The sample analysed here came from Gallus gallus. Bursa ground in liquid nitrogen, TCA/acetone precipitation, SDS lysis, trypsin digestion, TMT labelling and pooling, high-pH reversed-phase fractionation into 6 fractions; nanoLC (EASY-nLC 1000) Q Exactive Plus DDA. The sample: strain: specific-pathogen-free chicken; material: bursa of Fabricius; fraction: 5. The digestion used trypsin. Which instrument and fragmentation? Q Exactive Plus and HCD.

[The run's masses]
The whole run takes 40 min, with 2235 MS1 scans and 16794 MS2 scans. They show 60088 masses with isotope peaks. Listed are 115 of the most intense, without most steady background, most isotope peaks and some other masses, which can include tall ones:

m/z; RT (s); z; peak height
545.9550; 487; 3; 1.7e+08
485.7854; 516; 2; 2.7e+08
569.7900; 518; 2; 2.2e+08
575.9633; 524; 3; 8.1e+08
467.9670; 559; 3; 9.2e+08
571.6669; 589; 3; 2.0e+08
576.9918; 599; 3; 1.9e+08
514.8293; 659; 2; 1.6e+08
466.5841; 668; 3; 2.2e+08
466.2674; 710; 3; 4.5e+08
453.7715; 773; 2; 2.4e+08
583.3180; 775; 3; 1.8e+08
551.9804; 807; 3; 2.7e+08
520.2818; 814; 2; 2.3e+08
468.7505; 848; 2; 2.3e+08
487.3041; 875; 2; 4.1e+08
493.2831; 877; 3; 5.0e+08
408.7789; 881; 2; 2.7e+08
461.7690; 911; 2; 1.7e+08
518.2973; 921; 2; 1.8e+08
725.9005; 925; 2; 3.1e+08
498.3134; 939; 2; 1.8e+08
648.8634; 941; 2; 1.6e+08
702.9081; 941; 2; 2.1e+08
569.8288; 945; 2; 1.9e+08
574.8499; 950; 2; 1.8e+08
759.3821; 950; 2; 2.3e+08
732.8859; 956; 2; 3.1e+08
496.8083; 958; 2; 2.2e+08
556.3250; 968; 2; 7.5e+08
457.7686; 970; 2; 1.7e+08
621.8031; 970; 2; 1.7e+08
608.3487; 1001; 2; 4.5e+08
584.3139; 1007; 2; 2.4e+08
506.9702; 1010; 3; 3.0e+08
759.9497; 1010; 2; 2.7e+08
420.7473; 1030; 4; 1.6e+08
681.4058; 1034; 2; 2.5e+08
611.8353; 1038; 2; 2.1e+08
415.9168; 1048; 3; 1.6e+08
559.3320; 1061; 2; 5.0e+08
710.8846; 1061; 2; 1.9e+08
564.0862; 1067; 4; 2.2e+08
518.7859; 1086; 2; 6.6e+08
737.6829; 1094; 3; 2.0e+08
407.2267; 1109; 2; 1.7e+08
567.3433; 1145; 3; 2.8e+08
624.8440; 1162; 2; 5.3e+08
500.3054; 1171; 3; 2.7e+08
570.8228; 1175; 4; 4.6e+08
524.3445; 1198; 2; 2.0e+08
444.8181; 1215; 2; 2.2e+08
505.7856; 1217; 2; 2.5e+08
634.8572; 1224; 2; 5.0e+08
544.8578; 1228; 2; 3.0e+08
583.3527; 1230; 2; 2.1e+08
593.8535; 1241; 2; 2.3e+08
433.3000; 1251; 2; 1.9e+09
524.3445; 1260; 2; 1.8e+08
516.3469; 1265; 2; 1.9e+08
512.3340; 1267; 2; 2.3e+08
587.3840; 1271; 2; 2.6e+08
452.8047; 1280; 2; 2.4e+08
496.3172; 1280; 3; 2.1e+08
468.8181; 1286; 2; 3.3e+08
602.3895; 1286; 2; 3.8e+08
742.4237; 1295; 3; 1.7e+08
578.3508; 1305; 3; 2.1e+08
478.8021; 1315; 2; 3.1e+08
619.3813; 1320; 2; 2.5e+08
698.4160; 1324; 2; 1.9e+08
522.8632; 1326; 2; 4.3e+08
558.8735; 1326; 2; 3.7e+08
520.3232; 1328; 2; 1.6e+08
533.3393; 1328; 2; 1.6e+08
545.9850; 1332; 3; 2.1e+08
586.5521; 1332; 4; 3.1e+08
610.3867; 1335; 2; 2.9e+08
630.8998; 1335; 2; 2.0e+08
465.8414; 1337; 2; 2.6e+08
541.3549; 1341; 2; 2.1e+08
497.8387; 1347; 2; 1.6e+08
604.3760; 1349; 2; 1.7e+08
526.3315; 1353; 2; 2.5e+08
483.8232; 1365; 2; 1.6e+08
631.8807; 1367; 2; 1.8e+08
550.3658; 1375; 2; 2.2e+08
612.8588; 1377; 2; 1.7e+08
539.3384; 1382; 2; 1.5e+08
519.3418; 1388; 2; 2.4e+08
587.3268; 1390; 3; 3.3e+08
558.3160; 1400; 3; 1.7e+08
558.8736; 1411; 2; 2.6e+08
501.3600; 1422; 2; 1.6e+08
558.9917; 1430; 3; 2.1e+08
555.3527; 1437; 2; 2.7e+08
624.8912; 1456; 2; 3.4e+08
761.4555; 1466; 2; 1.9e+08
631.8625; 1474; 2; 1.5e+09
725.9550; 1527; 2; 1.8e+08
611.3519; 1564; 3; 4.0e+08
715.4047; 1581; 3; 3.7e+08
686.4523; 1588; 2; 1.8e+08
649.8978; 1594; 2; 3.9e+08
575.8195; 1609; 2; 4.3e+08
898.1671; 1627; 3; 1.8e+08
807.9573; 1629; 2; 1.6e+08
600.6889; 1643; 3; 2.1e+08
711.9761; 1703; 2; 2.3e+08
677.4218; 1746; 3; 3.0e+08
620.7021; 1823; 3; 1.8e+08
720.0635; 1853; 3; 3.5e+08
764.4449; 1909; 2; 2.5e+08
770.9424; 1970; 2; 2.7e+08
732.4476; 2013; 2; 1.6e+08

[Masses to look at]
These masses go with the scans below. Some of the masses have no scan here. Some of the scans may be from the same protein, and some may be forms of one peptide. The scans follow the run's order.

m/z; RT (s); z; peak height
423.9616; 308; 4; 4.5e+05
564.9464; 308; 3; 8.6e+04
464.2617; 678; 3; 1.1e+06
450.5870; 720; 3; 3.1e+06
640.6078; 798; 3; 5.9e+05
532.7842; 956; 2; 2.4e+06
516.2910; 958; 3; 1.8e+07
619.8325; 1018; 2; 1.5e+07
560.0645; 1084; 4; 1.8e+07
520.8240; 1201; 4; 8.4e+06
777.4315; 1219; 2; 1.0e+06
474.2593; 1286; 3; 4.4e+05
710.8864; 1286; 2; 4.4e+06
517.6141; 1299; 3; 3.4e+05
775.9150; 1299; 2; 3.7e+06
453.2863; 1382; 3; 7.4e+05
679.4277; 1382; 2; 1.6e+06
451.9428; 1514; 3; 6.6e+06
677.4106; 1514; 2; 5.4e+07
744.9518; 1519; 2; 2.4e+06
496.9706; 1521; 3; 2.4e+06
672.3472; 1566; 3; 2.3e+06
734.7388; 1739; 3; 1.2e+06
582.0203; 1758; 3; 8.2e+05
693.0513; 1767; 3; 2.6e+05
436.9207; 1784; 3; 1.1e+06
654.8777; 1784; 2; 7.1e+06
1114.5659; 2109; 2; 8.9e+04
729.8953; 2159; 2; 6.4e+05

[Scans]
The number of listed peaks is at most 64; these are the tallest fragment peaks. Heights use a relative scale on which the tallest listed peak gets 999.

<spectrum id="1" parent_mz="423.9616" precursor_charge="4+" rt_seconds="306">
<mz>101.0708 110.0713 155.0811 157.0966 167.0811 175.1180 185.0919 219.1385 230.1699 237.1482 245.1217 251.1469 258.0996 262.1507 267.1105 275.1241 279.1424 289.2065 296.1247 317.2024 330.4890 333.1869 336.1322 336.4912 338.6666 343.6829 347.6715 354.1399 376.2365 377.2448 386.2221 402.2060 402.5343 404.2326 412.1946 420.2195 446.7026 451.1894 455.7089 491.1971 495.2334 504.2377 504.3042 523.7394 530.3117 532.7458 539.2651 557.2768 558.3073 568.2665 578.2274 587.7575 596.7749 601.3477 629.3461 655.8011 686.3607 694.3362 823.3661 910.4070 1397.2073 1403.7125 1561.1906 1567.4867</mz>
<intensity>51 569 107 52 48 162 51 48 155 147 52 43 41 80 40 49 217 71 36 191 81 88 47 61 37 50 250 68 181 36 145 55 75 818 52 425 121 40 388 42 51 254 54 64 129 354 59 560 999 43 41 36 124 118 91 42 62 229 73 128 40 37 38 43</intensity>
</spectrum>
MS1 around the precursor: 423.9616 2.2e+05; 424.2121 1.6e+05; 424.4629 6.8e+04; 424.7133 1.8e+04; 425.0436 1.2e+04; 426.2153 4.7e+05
Assignment: (tmt)-SSPGAGPSEHHSASR
Conf.: 99%
Protein: [histone H3]-dimethyl-L-lysine(36) demethylase (KDM2A, A0A1D5NW01)
Marked peaks: 175.12: y1, 262.15: y2, 333.19: y3, 420.22: y4, 557.28: y5, 279.14: y5^2, 694.34: y6, 347.67: y6^2, 412.19: y7^2, 910.41: y8, 455.71: y8^2, 504.24: y9^2, 336.49: y9^3, 532.75: y10^2, 568.27: y11^2, 596.77: y12^2, 317.20: b1, 404.23: b2, 558.31: b4, 629.35: b5, 686.36: b6, 245.12: y2-17, 402.21: y4-18, 539.27: y5-18, 338.67: y6-18^2, 446.70: y8-18^2, 495.23: y9-18^2, 523.74: y10-18^2, 386.22: b2-18, 289.21: a1, 376.24: a2, 530.31: a4, 601.35: a5, 155.08: internal-PG, 157.10: internal-SP-28, 167.08: internal-SP-18, 185.09: internal-SP, 267.11: internal-EH, 275.12: internal-HH, 336.13: internal-SEH-18, 354.14: internal-SEH, 451.19: internal-PSEH, 491.20: internal-SEHH, 110.07: Imm-H, 230.17: intact tag

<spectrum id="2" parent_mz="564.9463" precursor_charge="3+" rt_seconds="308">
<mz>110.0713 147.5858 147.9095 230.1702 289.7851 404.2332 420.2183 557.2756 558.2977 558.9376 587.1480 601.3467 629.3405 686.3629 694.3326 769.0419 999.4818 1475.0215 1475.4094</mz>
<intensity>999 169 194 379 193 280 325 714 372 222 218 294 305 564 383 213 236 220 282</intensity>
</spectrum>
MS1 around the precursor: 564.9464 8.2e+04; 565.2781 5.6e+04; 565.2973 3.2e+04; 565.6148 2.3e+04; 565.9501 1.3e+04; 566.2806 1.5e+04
The same neutral mass as scan 1, in a different charge state and at about the same time. Shared peaks include scan 1's b2, b4, b5, b6, y4, y5 and y6.
Assignment: (tmt)-SSPGAGPSEHHSASR
Conf.: 99%
Protein: [histone H3]-dimethyl-L-lysine(36) demethylase (KDM2A, A0A1D5NW01)
Marked peaks: 420.22: y4, 557.28: y5, 694.33: y6, 404.23: b2, 558.30: b4, 629.34: b5, 686.36: b6, 999.48: b9, 601.35: a5, 558.94: parent-18^3, 110.07: Imm-H, 230.17: intact tag

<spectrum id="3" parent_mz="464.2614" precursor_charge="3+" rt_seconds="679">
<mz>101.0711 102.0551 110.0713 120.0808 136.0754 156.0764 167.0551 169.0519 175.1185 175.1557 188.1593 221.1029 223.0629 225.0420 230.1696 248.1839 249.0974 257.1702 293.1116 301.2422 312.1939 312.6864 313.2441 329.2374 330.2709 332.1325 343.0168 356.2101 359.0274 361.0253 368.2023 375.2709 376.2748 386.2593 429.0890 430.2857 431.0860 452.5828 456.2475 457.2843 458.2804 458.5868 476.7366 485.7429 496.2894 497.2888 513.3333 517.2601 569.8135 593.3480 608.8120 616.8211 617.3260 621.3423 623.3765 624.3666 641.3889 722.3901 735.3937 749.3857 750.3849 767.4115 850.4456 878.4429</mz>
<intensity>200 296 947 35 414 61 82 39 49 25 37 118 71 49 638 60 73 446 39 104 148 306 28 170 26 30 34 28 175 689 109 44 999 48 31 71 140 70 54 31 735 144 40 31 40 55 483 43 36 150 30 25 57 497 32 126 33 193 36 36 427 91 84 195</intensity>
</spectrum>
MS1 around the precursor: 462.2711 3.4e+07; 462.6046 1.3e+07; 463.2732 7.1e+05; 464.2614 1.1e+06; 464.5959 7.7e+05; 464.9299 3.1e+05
Assignment: (tmt)-VEYEQHK(tmt)
Conf.: 99%
Protein: Golgin subfamily A member 1 (GOLGA1, A0A8V1AHG3)
Marked peaks: 376.27: y1, 513.33: y2, 257.17: y2^2, 641.39: y3, 329.24: b1, 458.28: b2, 621.34: b3, 750.38: b4, 878.44: b5, 623.38: y3-18, 624.37: y3-17, 312.69: y3-17^2, 301.24: a1, 430.29: a2, 593.35: a3, 722.39: a4, 850.45: a5, 458.59: parent-17^3, 293.11: internal-EY, 101.07: Imm-Q, 102.06: Imm-E, 110.07: Imm-H, 136.08: Imm-Y, 230.17: intact tag

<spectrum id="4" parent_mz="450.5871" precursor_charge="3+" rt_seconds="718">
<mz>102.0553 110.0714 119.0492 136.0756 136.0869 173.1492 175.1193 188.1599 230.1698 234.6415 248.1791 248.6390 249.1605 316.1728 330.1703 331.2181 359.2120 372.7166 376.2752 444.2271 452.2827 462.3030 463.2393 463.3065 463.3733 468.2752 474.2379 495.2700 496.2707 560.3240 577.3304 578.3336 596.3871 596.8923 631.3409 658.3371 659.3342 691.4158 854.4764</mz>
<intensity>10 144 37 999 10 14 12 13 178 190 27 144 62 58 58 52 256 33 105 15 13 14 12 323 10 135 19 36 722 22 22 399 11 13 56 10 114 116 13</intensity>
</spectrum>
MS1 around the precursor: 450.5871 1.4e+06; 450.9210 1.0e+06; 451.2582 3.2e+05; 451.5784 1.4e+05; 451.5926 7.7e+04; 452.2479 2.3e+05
Assignment: (tmt)-EHYIDSK(tmt)
Conf.: 99%
Protein: Conserved oligomeric Golgi complex subunit 3 (COG3, F1NXB9)
Marked peaks: 376.28: y1, 463.31: y2, 578.33: y3, 691.42: y4, 854.48: y5, 359.21: b1, 496.27: b2, 248.64: b2^2, 659.33: b3, 330.17: b3^2, 444.23: b5^2, 560.32: y3-18, 331.22: a1, 468.28: a2, 631.34: a3, 102.06: Imm-E, 110.07: Imm-H, 136.08: Imm-Y, 230.17: intact tag

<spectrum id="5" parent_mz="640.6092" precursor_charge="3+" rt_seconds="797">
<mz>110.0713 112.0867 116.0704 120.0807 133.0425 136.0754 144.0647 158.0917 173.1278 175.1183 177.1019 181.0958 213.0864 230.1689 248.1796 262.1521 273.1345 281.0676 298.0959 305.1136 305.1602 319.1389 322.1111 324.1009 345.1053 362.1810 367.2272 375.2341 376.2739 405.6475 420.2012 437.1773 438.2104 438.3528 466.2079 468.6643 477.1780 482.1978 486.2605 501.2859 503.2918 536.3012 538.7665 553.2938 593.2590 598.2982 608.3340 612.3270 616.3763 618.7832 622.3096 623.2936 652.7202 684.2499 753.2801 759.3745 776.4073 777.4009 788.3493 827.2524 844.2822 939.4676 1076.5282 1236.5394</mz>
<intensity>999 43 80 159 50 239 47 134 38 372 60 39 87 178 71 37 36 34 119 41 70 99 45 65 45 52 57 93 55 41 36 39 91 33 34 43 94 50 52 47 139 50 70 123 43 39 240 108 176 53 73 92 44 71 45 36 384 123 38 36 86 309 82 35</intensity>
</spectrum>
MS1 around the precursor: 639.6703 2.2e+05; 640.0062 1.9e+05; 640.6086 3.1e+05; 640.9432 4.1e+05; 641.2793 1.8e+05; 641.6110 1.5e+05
Assignment: (ac)-TSNHSDC(cam)HYC(cam)LQSLR
Conf.: 99%
Protein: Four and a half LIM domains protein 5 (FHL5, A0A8V0X6S5)
Marked peaks: 175.12: y1, 375.23: y3, 503.29: y4, 616.38: y5, 776.41: y6, 939.47: y7, 1076.53: y8, 538.77: y8^2, 618.78: y9^2, 144.06: b1, 482.20: b4, 684.25: b6, 844.28: b7, 652.72: b10^2, 158.09: y1-17, 486.26: y4-17, 759.37: y6-17, 213.09: b2-18, 827.25: b7-17, 116.07: a1, 298.10: internal-C(cam)H, 324.10: internal-YC(cam), 110.07: Imm-H, 112.09: Imm-R-17, 133.04: Imm-C(cam), 136.08: Imm-Y

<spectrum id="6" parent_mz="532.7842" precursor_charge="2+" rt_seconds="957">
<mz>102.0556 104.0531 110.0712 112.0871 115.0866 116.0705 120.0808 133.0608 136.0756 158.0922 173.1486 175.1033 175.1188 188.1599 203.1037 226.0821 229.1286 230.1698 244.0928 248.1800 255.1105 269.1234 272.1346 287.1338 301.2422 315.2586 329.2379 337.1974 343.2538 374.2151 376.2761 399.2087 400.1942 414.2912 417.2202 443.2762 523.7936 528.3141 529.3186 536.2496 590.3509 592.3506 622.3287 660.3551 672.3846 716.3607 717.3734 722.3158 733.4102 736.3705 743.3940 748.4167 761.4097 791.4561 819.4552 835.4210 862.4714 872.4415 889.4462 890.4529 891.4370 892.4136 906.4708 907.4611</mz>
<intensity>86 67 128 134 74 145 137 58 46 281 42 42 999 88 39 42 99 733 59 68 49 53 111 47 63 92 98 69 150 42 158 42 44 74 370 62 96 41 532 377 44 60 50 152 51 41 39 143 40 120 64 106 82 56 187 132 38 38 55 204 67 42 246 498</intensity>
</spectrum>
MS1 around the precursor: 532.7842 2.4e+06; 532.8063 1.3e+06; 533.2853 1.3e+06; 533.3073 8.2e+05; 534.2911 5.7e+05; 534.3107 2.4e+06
Assignment: (tmt)-LADMTER
Conf.: 75%
Protein: Collagen type XXVI alpha 1 chain (COL26A1, A0A8V1AL95), if the peptide is right
Marked peaks: 175.12: y1, 536.25: y4, 722.32: y6, 343.25: b1, 414.29: b2, 529.32: b3, 660.36: b4, 761.41: b5, 890.45: b6, 158.09: y1-17, 287.13: y2-17, 743.39: b5-18, 872.44: b6-18, 315.26: a1, 733.41: a5, 102.06: Imm-E, 104.05: Imm-M, 112.09: Imm-R-17, 230.17: intact tag

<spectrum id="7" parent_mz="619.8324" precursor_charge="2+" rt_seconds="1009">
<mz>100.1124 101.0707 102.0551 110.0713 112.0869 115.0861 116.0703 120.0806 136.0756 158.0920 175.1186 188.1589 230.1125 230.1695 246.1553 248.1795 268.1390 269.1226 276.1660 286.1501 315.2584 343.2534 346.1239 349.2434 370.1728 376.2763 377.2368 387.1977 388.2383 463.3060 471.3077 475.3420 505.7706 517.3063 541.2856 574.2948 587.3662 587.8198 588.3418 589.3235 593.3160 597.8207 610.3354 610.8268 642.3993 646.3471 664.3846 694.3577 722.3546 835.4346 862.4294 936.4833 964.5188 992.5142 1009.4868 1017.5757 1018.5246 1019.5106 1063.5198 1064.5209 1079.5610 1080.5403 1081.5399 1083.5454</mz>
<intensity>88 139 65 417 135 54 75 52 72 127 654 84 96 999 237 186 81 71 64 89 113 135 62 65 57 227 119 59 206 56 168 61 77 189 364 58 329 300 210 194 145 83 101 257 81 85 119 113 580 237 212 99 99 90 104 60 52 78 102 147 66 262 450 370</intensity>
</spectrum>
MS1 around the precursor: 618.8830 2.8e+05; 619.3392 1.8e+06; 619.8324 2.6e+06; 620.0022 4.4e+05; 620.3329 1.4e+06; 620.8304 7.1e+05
Assignment: (tmt)-FSEEITQR
Conf.: 99%
Protein: Vacuolar protein-sorting-associated protein 36 (VPS36, A0A8V0XGX8)
Marked peaks: 175.12: y1, 517.31: y4, 646.35: y5, 862.43: y7, 377.24: b1, 593.32: b3, 722.35: b4, 835.43: b5, 936.48: b6, 158.09: y1-17, 286.15: y2-17, 387.20: y3-17, 349.24: a1, 694.36: a4, 610.83: parent-18^2, 346.12: internal-SEE, 101.07: Imm-Q, 102.06: Imm-E, 112.09: Imm-R-17, 120.08: Imm-F, 230.17: intact tag

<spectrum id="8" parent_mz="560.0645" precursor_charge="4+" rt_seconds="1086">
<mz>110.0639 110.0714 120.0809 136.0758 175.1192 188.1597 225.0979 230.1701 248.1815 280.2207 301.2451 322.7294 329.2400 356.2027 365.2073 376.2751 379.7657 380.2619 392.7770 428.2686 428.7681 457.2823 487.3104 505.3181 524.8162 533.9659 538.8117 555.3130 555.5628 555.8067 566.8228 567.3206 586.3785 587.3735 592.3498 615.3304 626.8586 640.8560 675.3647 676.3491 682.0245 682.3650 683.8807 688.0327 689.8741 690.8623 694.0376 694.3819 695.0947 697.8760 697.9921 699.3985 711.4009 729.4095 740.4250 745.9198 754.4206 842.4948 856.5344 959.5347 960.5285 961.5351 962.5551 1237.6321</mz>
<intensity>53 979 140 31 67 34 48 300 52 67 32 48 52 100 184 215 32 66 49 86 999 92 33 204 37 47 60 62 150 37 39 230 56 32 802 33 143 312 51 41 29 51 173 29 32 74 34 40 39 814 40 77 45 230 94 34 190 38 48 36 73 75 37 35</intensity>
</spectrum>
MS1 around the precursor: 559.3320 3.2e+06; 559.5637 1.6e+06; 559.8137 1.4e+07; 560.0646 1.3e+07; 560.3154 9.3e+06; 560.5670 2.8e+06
Assignment: (tmt)-K(tmt)GPN(deam)GYGFNLHSEK(tmt) picked at isotope +1
Conf.: 90%
Protein: Na(+)/H(+) exchange regulatory cofactor NHE-RF1 (NHERF1, Q5ZM14)
Marked peaks: 376.28: y1, 505.32: y2, 592.35: y3, 729.41: y4, 365.21: y4^2, 842.49: y5, 690.86: y10^2, 322.73: b2^2, 856.53: b4, 428.77: b4^2, 457.28: b5^2, 538.81: b6^2, 567.32: b7^2, 640.86: b8^2, 697.88: b9^2, 754.42: b10^2, 487.31: y2-18, 711.40: y4-18, 356.20: y4-18^2, 555.31: parent-18^4, 555.56: parent-17^4, 225.10: internal-HS, 110.07: Imm-H, 120.08: Imm-F, 136.08: Imm-Y, 230.17: intact tag

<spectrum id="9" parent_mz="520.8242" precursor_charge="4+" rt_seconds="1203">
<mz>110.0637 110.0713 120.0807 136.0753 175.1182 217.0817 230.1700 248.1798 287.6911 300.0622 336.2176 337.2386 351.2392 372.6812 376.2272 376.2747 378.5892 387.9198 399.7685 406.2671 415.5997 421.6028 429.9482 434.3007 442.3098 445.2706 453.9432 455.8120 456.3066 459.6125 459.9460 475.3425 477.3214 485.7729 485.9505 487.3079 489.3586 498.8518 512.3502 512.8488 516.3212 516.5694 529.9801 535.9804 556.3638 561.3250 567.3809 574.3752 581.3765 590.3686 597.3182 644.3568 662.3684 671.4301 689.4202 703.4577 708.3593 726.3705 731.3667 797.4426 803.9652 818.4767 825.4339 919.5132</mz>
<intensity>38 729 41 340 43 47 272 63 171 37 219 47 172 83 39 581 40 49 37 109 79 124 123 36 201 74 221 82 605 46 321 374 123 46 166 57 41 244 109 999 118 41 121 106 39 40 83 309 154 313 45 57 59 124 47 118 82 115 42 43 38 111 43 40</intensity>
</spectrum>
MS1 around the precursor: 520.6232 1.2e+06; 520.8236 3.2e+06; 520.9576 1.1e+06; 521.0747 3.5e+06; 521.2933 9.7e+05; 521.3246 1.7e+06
Assignment: (tmt)-NK(tmt)PILHTDLDVK(tmt)
Conf.: 99%
Protein: CCR4-NOT transcription complex subunit 1 (CNOT1, A0A8V0ZE30)
Marked peaks: 376.27: y1, 475.34: y2, 590.37: y3, 703.46: y4, 818.48: y5, 351.24: b2^2, 399.77: b3^2, 456.31: b4^2, 512.85: b5^2, 581.38: b6^2, 387.92: b6^3, 421.60: b7^3, 689.42: b8^2, 459.95: b8^3, 535.98: b10^3, 516.32: parent-18^4, 516.57: parent-17^4, 217.08: internal-TD, 110.07: Imm-H, 230.17: intact tag

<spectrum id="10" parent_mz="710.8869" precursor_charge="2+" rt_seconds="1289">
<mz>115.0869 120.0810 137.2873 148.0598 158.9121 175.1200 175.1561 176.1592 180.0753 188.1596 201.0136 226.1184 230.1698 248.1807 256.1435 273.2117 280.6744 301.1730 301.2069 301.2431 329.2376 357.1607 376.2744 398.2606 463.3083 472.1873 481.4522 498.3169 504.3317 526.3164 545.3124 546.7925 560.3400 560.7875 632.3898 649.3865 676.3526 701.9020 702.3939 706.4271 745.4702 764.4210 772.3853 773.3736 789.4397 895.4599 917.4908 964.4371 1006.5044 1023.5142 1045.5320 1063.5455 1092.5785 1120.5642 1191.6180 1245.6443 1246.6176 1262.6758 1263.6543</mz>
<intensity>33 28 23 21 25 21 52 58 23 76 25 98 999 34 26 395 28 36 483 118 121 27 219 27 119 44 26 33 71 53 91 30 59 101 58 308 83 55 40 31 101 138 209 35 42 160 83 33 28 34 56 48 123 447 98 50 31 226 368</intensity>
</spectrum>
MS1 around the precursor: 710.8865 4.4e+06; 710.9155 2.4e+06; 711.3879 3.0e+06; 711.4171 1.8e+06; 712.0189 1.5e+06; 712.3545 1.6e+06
Assignment: (tmt)-APQMDWSK(tmt)
Conf.: 99%
Protein: Na(+)/H(+) exchange regulatory cofactor NHE-RF1 (NHERF1, Q5ZM14)
Marked peaks: 376.27: y1, 463.31: y2, 649.39: y3, 764.42: y4, 895.46: y5, 1023.51: y6, 1120.56: y7, 560.79: y7^2, 301.21: b1, 398.26: b2, 526.32: b3, 772.39: b5, 273.21: a1, 226.12: internal-PQ, 357.16: internal-PQM, 472.19: internal-PQMD, 230.17: intact tag

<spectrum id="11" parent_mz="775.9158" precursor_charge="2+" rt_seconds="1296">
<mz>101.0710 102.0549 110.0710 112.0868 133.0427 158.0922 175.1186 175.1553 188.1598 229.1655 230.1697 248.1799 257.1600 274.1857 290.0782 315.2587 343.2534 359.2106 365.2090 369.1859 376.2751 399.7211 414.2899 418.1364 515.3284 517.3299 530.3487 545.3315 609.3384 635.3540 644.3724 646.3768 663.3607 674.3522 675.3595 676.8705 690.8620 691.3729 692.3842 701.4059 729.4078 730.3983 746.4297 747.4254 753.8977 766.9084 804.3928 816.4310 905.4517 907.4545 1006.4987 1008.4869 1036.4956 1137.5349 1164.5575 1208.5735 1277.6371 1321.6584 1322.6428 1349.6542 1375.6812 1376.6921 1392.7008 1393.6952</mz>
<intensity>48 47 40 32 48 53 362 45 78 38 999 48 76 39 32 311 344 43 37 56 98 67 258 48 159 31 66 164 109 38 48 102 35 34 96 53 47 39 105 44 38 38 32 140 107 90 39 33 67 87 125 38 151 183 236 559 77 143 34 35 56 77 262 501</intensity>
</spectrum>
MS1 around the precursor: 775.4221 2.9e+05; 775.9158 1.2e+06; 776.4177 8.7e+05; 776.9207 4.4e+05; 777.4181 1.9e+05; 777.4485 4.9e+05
Assignment: (tmt)-IAMTTC(cam)EQIVR
Conf.: 99%
Protein: CCR4-NOT transcription complex subunit 1 (CNOT1, A0A8V0ZE30)
Marked peaks: 175.12: y1, 274.19: y2, 515.33: y4, 644.37: y5, 804.39: y6, 905.45: y7, 1006.50: y8, 1137.53: y9, 1208.57: y10, 343.25: b1, 414.29: b2, 545.33: b3, 646.38: b4, 747.43: b5, 907.45: b6, 1036.50: b7, 1164.56: b8, 1277.64: b9, 158.09: y1-17, 257.16: y2-17, 729.41: b5-18, 315.26: a1, 517.33: a3, 766.91: parent-18^2, 290.08: internal-C(cam)E, 418.14: internal-C(cam)EQ, 101.07: Imm-Q, 102.05: Imm-E, 112.09: Imm-R-17, 133.04: Imm-C(cam), 230.17: intact tag

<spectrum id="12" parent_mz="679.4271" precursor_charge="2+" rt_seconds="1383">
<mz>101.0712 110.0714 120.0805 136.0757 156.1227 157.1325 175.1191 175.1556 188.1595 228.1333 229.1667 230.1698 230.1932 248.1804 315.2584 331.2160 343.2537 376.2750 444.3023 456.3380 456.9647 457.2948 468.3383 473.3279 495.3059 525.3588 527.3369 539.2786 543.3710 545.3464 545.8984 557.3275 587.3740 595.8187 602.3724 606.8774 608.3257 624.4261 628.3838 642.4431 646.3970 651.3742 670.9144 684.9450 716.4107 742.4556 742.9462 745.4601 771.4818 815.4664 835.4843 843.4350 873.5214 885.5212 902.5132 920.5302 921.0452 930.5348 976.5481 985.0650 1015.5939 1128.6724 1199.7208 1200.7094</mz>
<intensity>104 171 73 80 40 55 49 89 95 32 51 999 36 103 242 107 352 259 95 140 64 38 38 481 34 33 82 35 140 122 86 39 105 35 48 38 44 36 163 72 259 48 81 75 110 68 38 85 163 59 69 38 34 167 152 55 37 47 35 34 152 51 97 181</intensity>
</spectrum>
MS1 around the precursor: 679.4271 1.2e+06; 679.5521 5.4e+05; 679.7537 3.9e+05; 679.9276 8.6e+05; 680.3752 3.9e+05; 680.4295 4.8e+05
Assignment: (tmt)-ILSVENPK(tmt)
Conf.: 99%
Protein: Death-associated protein kinase 1 (DAPK1, A0A8V0Y7C3)
Marked peaks: 376.28: y1, 473.33: y2, 587.37: y3, 716.41: y4, 902.51: y6, 1015.59: y7, 343.25: b1, 456.34: b2, 543.37: b3, 642.44: b4, 771.48: b5, 885.52: b6, 525.36: b3-18, 624.43: b4-18, 315.26: a1, 670.91: parent-17^2, 230.17: intact tag

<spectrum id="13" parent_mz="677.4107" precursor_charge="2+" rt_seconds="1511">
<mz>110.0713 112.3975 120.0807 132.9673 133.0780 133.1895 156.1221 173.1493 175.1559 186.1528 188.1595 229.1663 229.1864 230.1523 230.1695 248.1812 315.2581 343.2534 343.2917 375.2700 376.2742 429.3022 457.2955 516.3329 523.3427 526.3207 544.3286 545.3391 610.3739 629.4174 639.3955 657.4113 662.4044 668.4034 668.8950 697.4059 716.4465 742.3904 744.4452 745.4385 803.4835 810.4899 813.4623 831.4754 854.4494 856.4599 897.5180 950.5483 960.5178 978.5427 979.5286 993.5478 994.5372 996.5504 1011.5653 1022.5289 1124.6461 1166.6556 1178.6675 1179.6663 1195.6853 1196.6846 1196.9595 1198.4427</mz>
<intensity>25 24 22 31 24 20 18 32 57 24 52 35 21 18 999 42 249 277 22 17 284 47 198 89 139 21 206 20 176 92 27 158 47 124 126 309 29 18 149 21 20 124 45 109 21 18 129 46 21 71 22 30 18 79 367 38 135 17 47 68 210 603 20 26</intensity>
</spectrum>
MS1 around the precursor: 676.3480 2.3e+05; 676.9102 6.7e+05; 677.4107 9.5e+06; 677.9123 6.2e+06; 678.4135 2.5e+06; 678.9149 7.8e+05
Assignment: (tmt)-INSLSSFK(tmt)
Conf.: 99%
Protein: Collagen alpha-2(VI) chain (COL6A2, P15988)
Marked peaks: 376.27: y1, 523.34: y2, 610.37: y3, 697.41: y4, 810.49: y5, 897.52: y6, 1011.57: y7, 343.25: b1, 457.30: b2, 544.33: b3, 657.41: b4, 744.45: b5, 831.48: b6, 978.54: b7, 993.55: y7-18, 994.54: y7-17, 526.32: b3-18, 639.40: b4-18, 813.46: b6-18, 315.26: a1, 429.30: a2, 516.33: a3, 629.42: a4, 716.45: a5, 803.48: a6, 950.55: a7, 668.40: parent-18^2, 668.90: parent-17^2, 120.08: Imm-F, 230.17: intact tag

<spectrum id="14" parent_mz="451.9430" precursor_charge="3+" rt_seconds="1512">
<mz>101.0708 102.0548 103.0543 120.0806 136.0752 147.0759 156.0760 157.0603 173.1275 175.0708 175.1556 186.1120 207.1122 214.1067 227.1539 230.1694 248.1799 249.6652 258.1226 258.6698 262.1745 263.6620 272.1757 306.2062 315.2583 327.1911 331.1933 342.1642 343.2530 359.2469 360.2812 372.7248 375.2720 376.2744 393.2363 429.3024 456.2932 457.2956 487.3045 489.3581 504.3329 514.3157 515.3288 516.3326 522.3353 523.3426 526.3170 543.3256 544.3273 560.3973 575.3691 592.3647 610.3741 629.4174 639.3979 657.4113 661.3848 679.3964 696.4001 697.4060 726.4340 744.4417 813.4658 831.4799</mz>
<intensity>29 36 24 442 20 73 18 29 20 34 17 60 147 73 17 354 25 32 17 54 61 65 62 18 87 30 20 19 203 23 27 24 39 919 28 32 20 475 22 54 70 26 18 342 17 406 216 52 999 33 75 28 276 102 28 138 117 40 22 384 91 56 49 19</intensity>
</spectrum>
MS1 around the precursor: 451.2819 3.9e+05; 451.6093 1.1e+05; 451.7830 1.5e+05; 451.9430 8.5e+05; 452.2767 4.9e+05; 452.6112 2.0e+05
The same neutral mass as scan 13, at another charge and at about the same time. Shared peaks include that scan's b3, b4, b5, b6, y1, y2, y3 and y4.
Assignment: (tmt)-INSLSSFK(tmt)
Conf.: 99%
Protein: Collagen alpha-2(VI) chain (COL6A2, P15988)
Marked peaks: 376.27: y1, 523.34: y2, 262.17: y2^2, 610.37: y3, 697.41: y4, 343.25: b1, 457.30: b2, 544.33: b3, 657.41: b4, 744.44: b5, 831.48: b6, 359.25: y1-17, 592.36: y3-18, 679.40: y4-18, 526.32: b3-18, 639.40: b4-18, 726.43: b5-18, 813.47: b6-18, 315.26: a1, 429.30: a2, 516.33: a3, 629.42: a4, 147.08: internal-SS-28, 157.06: internal-SS-18, 175.07: internal-SS, 120.08: Imm-F, 230.17: intact tag

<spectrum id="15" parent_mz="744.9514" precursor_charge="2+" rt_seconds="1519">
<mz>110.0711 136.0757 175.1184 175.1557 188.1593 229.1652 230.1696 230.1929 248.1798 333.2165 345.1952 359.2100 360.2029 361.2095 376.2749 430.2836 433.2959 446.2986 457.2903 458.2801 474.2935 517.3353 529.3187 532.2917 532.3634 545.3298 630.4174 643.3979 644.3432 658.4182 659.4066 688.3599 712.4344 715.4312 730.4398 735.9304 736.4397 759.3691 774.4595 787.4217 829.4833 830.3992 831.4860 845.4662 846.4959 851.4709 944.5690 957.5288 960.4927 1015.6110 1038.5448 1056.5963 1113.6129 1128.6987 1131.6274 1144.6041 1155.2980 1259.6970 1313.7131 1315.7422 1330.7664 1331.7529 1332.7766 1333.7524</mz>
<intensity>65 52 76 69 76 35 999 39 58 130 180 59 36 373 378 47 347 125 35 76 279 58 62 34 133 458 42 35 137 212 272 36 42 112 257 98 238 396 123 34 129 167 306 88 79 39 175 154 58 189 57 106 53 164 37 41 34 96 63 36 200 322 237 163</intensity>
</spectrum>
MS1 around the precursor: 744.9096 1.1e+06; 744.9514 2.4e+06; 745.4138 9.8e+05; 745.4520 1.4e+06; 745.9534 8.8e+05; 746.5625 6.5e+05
Assignment: (tmt)-MLALGNQVGK(tmt)
Conf.: 99%
Protein: Polycomb protein EED (EED, Q5ZKH3)
Marked peaks: 376.27: y1, 433.30: y2, 532.36: y3, 774.46: y5, 831.49: y6, 944.57: y7, 1015.61: y8, 1128.70: y9, 361.21: b1, 474.29: b2, 545.33: b3, 658.42: b4, 715.43: b5, 829.48: b6, 957.53: b7, 1056.60: b8, 1113.61: b9, 643.40: y4-17, 333.22: a1, 446.30: a2, 517.34: a3, 630.42: a4, 736.44: parent-17^2, 230.17: intact tag
Likely interfering peptide: (tmt)-DLADDAPWK(tmt), charge 2, m/z 744.91; its peaks: 458.28: b2, 529.32: b3, 644.34: b4, 659.41: y3, 730.44: y4, 759.37: b5, 845.47: y5, 960.49: y6

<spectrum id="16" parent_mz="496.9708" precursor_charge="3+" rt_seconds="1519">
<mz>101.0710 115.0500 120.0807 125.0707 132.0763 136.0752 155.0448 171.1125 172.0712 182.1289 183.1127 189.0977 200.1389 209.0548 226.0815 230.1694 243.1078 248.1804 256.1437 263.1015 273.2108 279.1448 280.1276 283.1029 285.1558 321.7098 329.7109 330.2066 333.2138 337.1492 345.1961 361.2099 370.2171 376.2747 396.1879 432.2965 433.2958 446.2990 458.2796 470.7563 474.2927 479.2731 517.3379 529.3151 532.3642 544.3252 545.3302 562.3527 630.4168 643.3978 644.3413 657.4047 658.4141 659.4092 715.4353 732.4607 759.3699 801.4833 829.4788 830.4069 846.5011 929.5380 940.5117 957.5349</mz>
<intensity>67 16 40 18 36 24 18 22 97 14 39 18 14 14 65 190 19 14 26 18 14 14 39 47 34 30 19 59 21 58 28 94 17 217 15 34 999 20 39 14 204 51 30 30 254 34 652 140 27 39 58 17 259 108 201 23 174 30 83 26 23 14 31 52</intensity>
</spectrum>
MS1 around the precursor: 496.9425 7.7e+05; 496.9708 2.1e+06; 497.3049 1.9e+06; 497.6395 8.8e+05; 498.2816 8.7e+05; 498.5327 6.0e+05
The same neutral mass as scan 15, at another charge and at about the same time. The peaks in common include that scan's b3, b4, b5, b6, b7, y1, y2 and y3.
Assignment: (tmt)-MLALGNQVGK(tmt)
Conf.: 99%
Protein: Polycomb protein EED (EED, Q5ZKH3)
Marked peaks: 376.27: y1, 433.30: y2, 532.36: y3, 361.21: b1, 474.29: b2, 545.33: b3, 658.41: b4, 715.44: b5, 829.48: b6, 957.53: b7, 643.40: y4-17, 940.51: b7-17, 333.21: a1, 446.30: a2, 517.34: a3, 630.42: a4, 801.48: a6, 929.54: a7, 171.11: internal-LG, 172.07: internal-GN, 243.11: internal-NQ, 285.16: internal-LGN, 101.07: Imm-Q, 230.17: intact tag
Likely interfering peptide: (tmt)-DLADDAPWK(tmt), charge 3, m/z 496.94; its peaks: 458.28: b2, 529.32: b3, 562.35: y2, 644.34: b4, 659.41: y3, 759.37: b5, 830.41: b6

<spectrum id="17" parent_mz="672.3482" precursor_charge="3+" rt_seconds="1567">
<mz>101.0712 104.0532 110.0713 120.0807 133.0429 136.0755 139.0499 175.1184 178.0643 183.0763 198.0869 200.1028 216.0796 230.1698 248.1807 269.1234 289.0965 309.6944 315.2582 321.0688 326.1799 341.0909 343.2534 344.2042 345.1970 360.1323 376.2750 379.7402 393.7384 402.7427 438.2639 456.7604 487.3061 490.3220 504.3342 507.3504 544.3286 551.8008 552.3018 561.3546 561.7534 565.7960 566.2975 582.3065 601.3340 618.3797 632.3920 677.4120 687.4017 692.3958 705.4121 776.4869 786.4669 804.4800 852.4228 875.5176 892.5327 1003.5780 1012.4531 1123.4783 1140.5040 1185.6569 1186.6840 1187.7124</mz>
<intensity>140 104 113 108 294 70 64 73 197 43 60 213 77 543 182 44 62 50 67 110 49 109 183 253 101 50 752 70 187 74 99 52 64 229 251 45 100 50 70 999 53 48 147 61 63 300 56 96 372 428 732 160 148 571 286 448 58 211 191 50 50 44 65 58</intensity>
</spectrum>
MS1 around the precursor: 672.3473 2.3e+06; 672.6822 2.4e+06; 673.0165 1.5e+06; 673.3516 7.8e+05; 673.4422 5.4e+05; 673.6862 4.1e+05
Assignment: (tmt)-LFQSVAQC(cam)C(cam)MGQK(tmt)
Conf.: 99%
Protein: CCR4-NOT transcription complex subunit 1 (CNOT1, A0A8V0ZE30)
Marked peaks: 376.28: y1, 504.33: y2, 561.35: y3, 692.40: y4, 852.42: y5, 1012.45: y6, 1140.50: y7, 343.25: b1, 490.32: b2, 618.38: b3, 705.41: b4, 804.48: b5, 875.52: b6, 1003.58: b7, 487.31: y2-17, 544.33: y3-17, 1123.48: y7-17, 687.40: b4-18, 786.47: b5-18, 315.26: a1, 677.41: a4, 776.49: a5, 200.10: internal-AQ, 289.10: internal-QC(cam), 321.07: internal-C(cam)C(cam), 360.13: internal-AQC(cam), 101.07: Imm-Q, 104.05: Imm-M, 120.08: Imm-F, 133.04: Imm-C(cam), 230.17: intact tag

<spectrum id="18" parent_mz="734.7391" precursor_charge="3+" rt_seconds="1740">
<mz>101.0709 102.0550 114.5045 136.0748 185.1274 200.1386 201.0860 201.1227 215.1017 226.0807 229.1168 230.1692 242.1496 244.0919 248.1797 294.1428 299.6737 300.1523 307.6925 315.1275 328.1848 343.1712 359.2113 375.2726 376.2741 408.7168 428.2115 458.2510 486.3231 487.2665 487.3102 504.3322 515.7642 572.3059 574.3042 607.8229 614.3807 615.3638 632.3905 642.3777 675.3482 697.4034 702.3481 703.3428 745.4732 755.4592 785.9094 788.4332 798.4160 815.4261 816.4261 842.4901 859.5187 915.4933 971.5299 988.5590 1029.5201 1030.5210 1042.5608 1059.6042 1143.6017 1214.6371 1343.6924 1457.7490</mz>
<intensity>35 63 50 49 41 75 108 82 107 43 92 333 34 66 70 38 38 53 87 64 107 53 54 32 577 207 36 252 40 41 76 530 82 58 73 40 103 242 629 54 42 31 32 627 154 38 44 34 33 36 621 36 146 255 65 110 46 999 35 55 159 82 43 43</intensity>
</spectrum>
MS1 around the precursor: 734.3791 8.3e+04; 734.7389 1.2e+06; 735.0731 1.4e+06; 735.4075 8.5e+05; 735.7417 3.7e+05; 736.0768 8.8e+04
Assignment: (tmt)-EQSELVDLAENIQQK(tmt)
Conf.: 99%
Protein: Conserved oligomeric Golgi complex subunit 3 (COG3, F1NXB9)
Marked peaks: 376.27: y1, 504.33: y2, 632.39: y3, 745.47: y4, 859.52: y5, 988.56: y6, 1059.60: y7, 359.21: b1, 487.27: b2, 574.30: b3, 703.34: b4, 816.43: b5, 915.49: b6, 1030.52: b7, 1143.60: b8, 1214.64: b9, 1343.69: b10, 486.32: y2-18, 487.31: y2-17, 614.38: y3-18, 615.36: y3-17, 842.49: y5-17, 971.53: y6-17, 1042.56: y7-17, 798.42: b5-18, 675.35: a4, 788.43: a5, 185.13: internal-LA, 201.09: internal-AE, 201.12: internal-DL-28, 215.10: internal-VD, 226.08: internal-EN-18, 229.12: internal-DL, 242.15: internal-IQ, 244.09: internal-EN, 300.15: internal-DLA, 315.13: internal-AEN, 328.18: internal-LVD, 428.21: internal-LAEN, 101.07: Imm-Q, 102.06: Imm-E, 230.17: intact tag

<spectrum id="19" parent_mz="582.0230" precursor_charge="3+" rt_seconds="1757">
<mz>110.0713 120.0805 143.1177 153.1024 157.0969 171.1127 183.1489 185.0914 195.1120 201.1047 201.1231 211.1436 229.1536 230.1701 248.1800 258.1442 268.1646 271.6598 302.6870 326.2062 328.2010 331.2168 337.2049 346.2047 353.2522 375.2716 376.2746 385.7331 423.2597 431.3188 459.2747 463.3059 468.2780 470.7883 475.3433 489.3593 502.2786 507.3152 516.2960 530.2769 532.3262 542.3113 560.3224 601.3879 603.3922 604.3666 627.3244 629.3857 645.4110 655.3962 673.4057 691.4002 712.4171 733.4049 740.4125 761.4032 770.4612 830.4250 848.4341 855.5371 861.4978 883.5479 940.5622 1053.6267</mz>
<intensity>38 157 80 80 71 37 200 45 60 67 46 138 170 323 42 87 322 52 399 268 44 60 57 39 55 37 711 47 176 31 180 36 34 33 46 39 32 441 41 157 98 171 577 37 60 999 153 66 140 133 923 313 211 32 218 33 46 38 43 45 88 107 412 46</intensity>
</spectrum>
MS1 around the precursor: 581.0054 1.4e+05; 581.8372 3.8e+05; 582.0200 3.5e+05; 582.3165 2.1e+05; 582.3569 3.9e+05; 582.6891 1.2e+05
Assignment: (tmt)-TQTLPLGLSPMK(tmt)
Conf.: 90%
Protein: Golgi associated, gamma adaptin ear containing, ARF binding protein 2 (GGA2, A0A8V0Z1L8)
Marked peaks: 376.27: y1, 507.32: y2, 604.37: y3, 302.69: y3^2, 691.40: y4, 346.20: y4^2, 861.50: y6, 331.22: b1, 459.27: b2, 560.32: b3, 673.41: b4, 770.46: b5, 883.55: b6, 940.56: b7, 1053.63: y8-18, 542.31: b3-18, 655.40: b4-18, 532.33: a3, 645.41: a4, 143.12: internal-LG-28, 157.10: internal-SP-28, 171.11: internal-LG, 183.15: internal-LP-28, 185.09: internal-SP, 201.12: internal-LS, 211.14: internal-LP, 258.14: internal-GLS, 268.16: internal-PLG, 468.28: internal-PLGLS, 230.17: intact tag

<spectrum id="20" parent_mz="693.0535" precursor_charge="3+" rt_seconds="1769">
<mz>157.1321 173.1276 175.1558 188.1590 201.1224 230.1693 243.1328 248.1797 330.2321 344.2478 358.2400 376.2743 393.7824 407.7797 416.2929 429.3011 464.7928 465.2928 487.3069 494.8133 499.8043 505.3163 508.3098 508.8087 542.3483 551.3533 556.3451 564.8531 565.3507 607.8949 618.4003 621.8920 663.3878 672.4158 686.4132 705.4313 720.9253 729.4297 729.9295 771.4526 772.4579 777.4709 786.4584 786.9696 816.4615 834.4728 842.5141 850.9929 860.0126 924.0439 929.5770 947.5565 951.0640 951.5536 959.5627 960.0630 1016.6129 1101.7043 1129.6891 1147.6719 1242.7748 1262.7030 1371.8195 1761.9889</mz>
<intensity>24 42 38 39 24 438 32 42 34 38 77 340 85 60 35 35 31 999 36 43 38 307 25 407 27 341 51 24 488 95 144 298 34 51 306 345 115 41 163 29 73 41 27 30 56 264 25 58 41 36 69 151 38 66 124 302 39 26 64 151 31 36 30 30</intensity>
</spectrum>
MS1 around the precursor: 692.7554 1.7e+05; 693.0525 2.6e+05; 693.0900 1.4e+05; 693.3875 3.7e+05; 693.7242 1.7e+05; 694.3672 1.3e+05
Assignment: (tmt)-SIGELLEESQVEASK(tmt)
Conf.: 45%
Protein: TNFAIP3-interacting protein 1 (TNIP1, A0A8V0YW09), if the peptide is right
Marked peaks: 376.27: y1, 663.39: y4, 487.31: b3, 729.43: b5, 842.51: b6, 230.17: intact tag

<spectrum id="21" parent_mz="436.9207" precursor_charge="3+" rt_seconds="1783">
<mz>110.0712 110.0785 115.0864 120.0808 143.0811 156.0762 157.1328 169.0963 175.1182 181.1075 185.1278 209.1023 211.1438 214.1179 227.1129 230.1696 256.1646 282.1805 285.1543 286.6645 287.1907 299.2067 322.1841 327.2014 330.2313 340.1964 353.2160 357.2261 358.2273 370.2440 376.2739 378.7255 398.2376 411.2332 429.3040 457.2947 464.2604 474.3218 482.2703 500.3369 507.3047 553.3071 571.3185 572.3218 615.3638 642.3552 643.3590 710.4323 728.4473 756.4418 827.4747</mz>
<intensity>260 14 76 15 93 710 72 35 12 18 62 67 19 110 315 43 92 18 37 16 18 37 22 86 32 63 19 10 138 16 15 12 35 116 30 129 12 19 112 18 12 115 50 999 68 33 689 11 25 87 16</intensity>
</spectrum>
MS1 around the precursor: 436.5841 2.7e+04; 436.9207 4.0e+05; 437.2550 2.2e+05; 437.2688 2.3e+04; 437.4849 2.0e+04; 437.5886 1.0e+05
Assignment: (tmt)-GLDQLSPPPR
Conf.: 90%
Protein: Golgi associated, gamma adaptin ear containing, ARF binding protein 2 (GGA2, A0A8V0Z1L8)
Marked peaks: 175.12: y1, 553.31: y5, 287.19: b1, 643.36: b4, 756.44: b5, 615.36: a4, 728.45: a5, 230.17: intact tag

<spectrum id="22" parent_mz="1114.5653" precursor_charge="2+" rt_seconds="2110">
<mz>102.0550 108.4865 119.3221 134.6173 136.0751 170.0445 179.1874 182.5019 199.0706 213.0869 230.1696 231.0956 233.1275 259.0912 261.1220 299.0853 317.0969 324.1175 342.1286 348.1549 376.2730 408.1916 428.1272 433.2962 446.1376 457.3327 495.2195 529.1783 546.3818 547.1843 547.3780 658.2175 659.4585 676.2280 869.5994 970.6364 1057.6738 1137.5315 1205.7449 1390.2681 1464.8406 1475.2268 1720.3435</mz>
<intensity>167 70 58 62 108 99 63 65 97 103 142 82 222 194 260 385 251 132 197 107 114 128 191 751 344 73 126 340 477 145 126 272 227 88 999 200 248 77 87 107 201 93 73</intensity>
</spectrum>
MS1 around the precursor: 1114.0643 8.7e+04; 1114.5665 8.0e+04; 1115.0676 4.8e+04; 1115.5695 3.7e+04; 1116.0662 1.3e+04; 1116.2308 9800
Assignment: not identified

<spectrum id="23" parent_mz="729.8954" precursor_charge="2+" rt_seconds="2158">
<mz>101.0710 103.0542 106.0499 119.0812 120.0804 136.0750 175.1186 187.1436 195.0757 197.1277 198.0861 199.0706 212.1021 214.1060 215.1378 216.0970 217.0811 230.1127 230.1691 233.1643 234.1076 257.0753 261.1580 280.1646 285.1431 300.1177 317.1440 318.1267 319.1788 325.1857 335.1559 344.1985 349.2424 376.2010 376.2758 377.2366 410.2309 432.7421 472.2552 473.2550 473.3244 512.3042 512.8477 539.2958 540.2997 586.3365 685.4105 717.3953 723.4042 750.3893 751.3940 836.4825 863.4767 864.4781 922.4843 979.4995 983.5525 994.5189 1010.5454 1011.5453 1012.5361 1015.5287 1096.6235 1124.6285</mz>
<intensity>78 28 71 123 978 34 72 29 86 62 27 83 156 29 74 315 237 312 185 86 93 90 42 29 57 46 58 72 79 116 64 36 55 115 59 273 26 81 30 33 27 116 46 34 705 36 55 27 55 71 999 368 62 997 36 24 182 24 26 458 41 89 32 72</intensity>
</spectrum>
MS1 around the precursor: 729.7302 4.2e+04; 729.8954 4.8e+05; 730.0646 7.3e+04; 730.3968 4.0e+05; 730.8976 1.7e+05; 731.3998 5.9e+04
Assignment: (tmt)-FYPNLFLTQS
Conf.: 99%
Protein: Vacuolar protein-sorting-associated protein 36 (VPS36, A0A8V0XGX8)
Marked peaks: 106.05: y1, 234.11: y2, 335.16: y3, 377.24: b1, 540.30: b2, 751.39: b4, 864.48: b5, 1011.55: b6, 1124.63: b7, 216.10: y2-18, 217.08: y2-17, 317.14: y3-18, 318.13: y3-17, 994.52: b6-17, 349.24: a1, 512.30: a2, 723.40: a4, 836.48: a5, 983.55: a6, 187.14: internal-LT-28, 197.13: internal-LT-18, 212.10: internal-PN, 215.14: internal-LT, 230.11: internal-TQ, 233.16: internal-LF-28, 261.16: internal-LF, 325.19: internal-PNL, 472.26: internal-PNLF, 101.07: Imm-Q, 120.08: Imm-F, 136.08: Imm-Y, 230.17: intact tag

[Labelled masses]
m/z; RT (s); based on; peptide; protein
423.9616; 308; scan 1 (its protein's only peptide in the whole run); (tmt)-SSPGAGPSEHHSASR; KDM2A (rests on one peptide)
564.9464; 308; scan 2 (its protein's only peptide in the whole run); (tmt)-SSPGAGPSEHHSASR; KDM2A (rests on one peptide)
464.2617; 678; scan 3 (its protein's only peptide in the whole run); (tmt)-VEYEQHK(tmt); GOLGA1 (rests on one peptide)
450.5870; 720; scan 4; (tmt)-EHYIDSK(tmt); COG3
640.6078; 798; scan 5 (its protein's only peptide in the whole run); (ac)-TSNHSDC(cam)HYC(cam)LQSLR; FHL5 (rests on one peptide)
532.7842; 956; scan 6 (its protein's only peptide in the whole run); (tmt)-LADMTER (uncertain); COL26A1, if the peptide is right (rests on one peptide)
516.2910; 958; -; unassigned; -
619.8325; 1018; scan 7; (tmt)-FSEEITQR; VPS36
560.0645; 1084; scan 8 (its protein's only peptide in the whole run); (tmt)-K(tmt)GPN(deam)GYGFNLHSEK(tmt) picked at isotope +1; NHERF1 (rests on one peptide)
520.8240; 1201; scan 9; (tmt)-NK(tmt)PILHTDLDVK(tmt); CNOT1
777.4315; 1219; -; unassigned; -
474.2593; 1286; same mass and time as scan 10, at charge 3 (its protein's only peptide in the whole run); (tmt)-APQMDWSK(tmt); NHERF1 (rests on one peptide)
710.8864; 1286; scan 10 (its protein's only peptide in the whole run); (tmt)-APQMDWSK(tmt); NHERF1 (rests on one peptide)
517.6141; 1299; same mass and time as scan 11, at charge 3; (tmt)-IAMTTC(cam)EQIVR; CNOT1
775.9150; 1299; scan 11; (tmt)-IAMTTC(cam)EQIVR; CNOT1
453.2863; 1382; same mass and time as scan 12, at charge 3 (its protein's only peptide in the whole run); (tmt)-ILSVENPK(tmt); DAPK1 (rests on one peptide)
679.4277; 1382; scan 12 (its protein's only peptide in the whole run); (tmt)-ILSVENPK(tmt); DAPK1 (rests on one peptide)
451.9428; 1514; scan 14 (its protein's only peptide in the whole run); (tmt)-INSLSSFK(tmt); COL6A2 (rests on one peptide)
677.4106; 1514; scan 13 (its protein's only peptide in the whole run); (tmt)-INSLSSFK(tmt); COL6A2 (rests on one peptide)
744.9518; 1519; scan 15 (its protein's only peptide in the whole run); (tmt)-MLALGNQVGK(tmt); EED (rests on one peptide)
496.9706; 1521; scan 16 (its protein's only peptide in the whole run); (tmt)-MLALGNQVGK(tmt); EED (rests on one peptide)
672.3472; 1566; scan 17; (tmt)-LFQSVAQC(cam)C(cam)MGQK(tmt); CNOT1
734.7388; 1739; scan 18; (tmt)-EQSELVDLAENIQQK(tmt); COG3
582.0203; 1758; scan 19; (tmt)-TQTLPLGLSPMK(tmt); GGA2
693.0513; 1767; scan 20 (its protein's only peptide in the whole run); (tmt)-SIGELLEESQVEASK(tmt) (only a guess); TNIP1, if the peptide is right (rests on one peptide)
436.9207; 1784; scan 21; (tmt)-GLDQLSPPPR; GGA2
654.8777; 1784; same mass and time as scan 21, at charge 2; (tmt)-GLDQLSPPPR; GGA2
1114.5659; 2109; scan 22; unassigned; -
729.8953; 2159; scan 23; (tmt)-FYPNLFLTQS; VPS36

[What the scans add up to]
- Scans 4 and 18: 2 peptides of Conserved oligomeric Golgi complex subunit 3 (COG3, F1NXB9). These scans cover residues 179-193 and 677-683 of its 825 residues.
- Scans 7 and 23: 2 peptides of Vacuolar protein-sorting-associated protein 36 (VPS36, A0A8V0XGX8). These scans cover residues 122-129 and 377-386 of its 386 residues.
- Scans 8 and 10: 2 peptides of Na(+)/H(+) exchange regulatory cofactor NHE-RF1 (NHERF1, Q5ZM14). These scans cover residues 140-153 and 318-325 of its 333 residues.
- Scans 9, 11 and 17: 3 peptides of CCR4-NOT transcription complex subunit 1 (CNOT1, A0A8V0ZE30). These scans cover residues 1207-1218, 1415-1425 and 2353-2365 of its 2377 residues.
- Scans 19 and 21: 2 peptides of Golgi associated, gamma adaptin ear containing, ARF binding protein 2 (GGA2, A0A8V0Z1L8). These scans cover residues 433-454 of its 633 residues.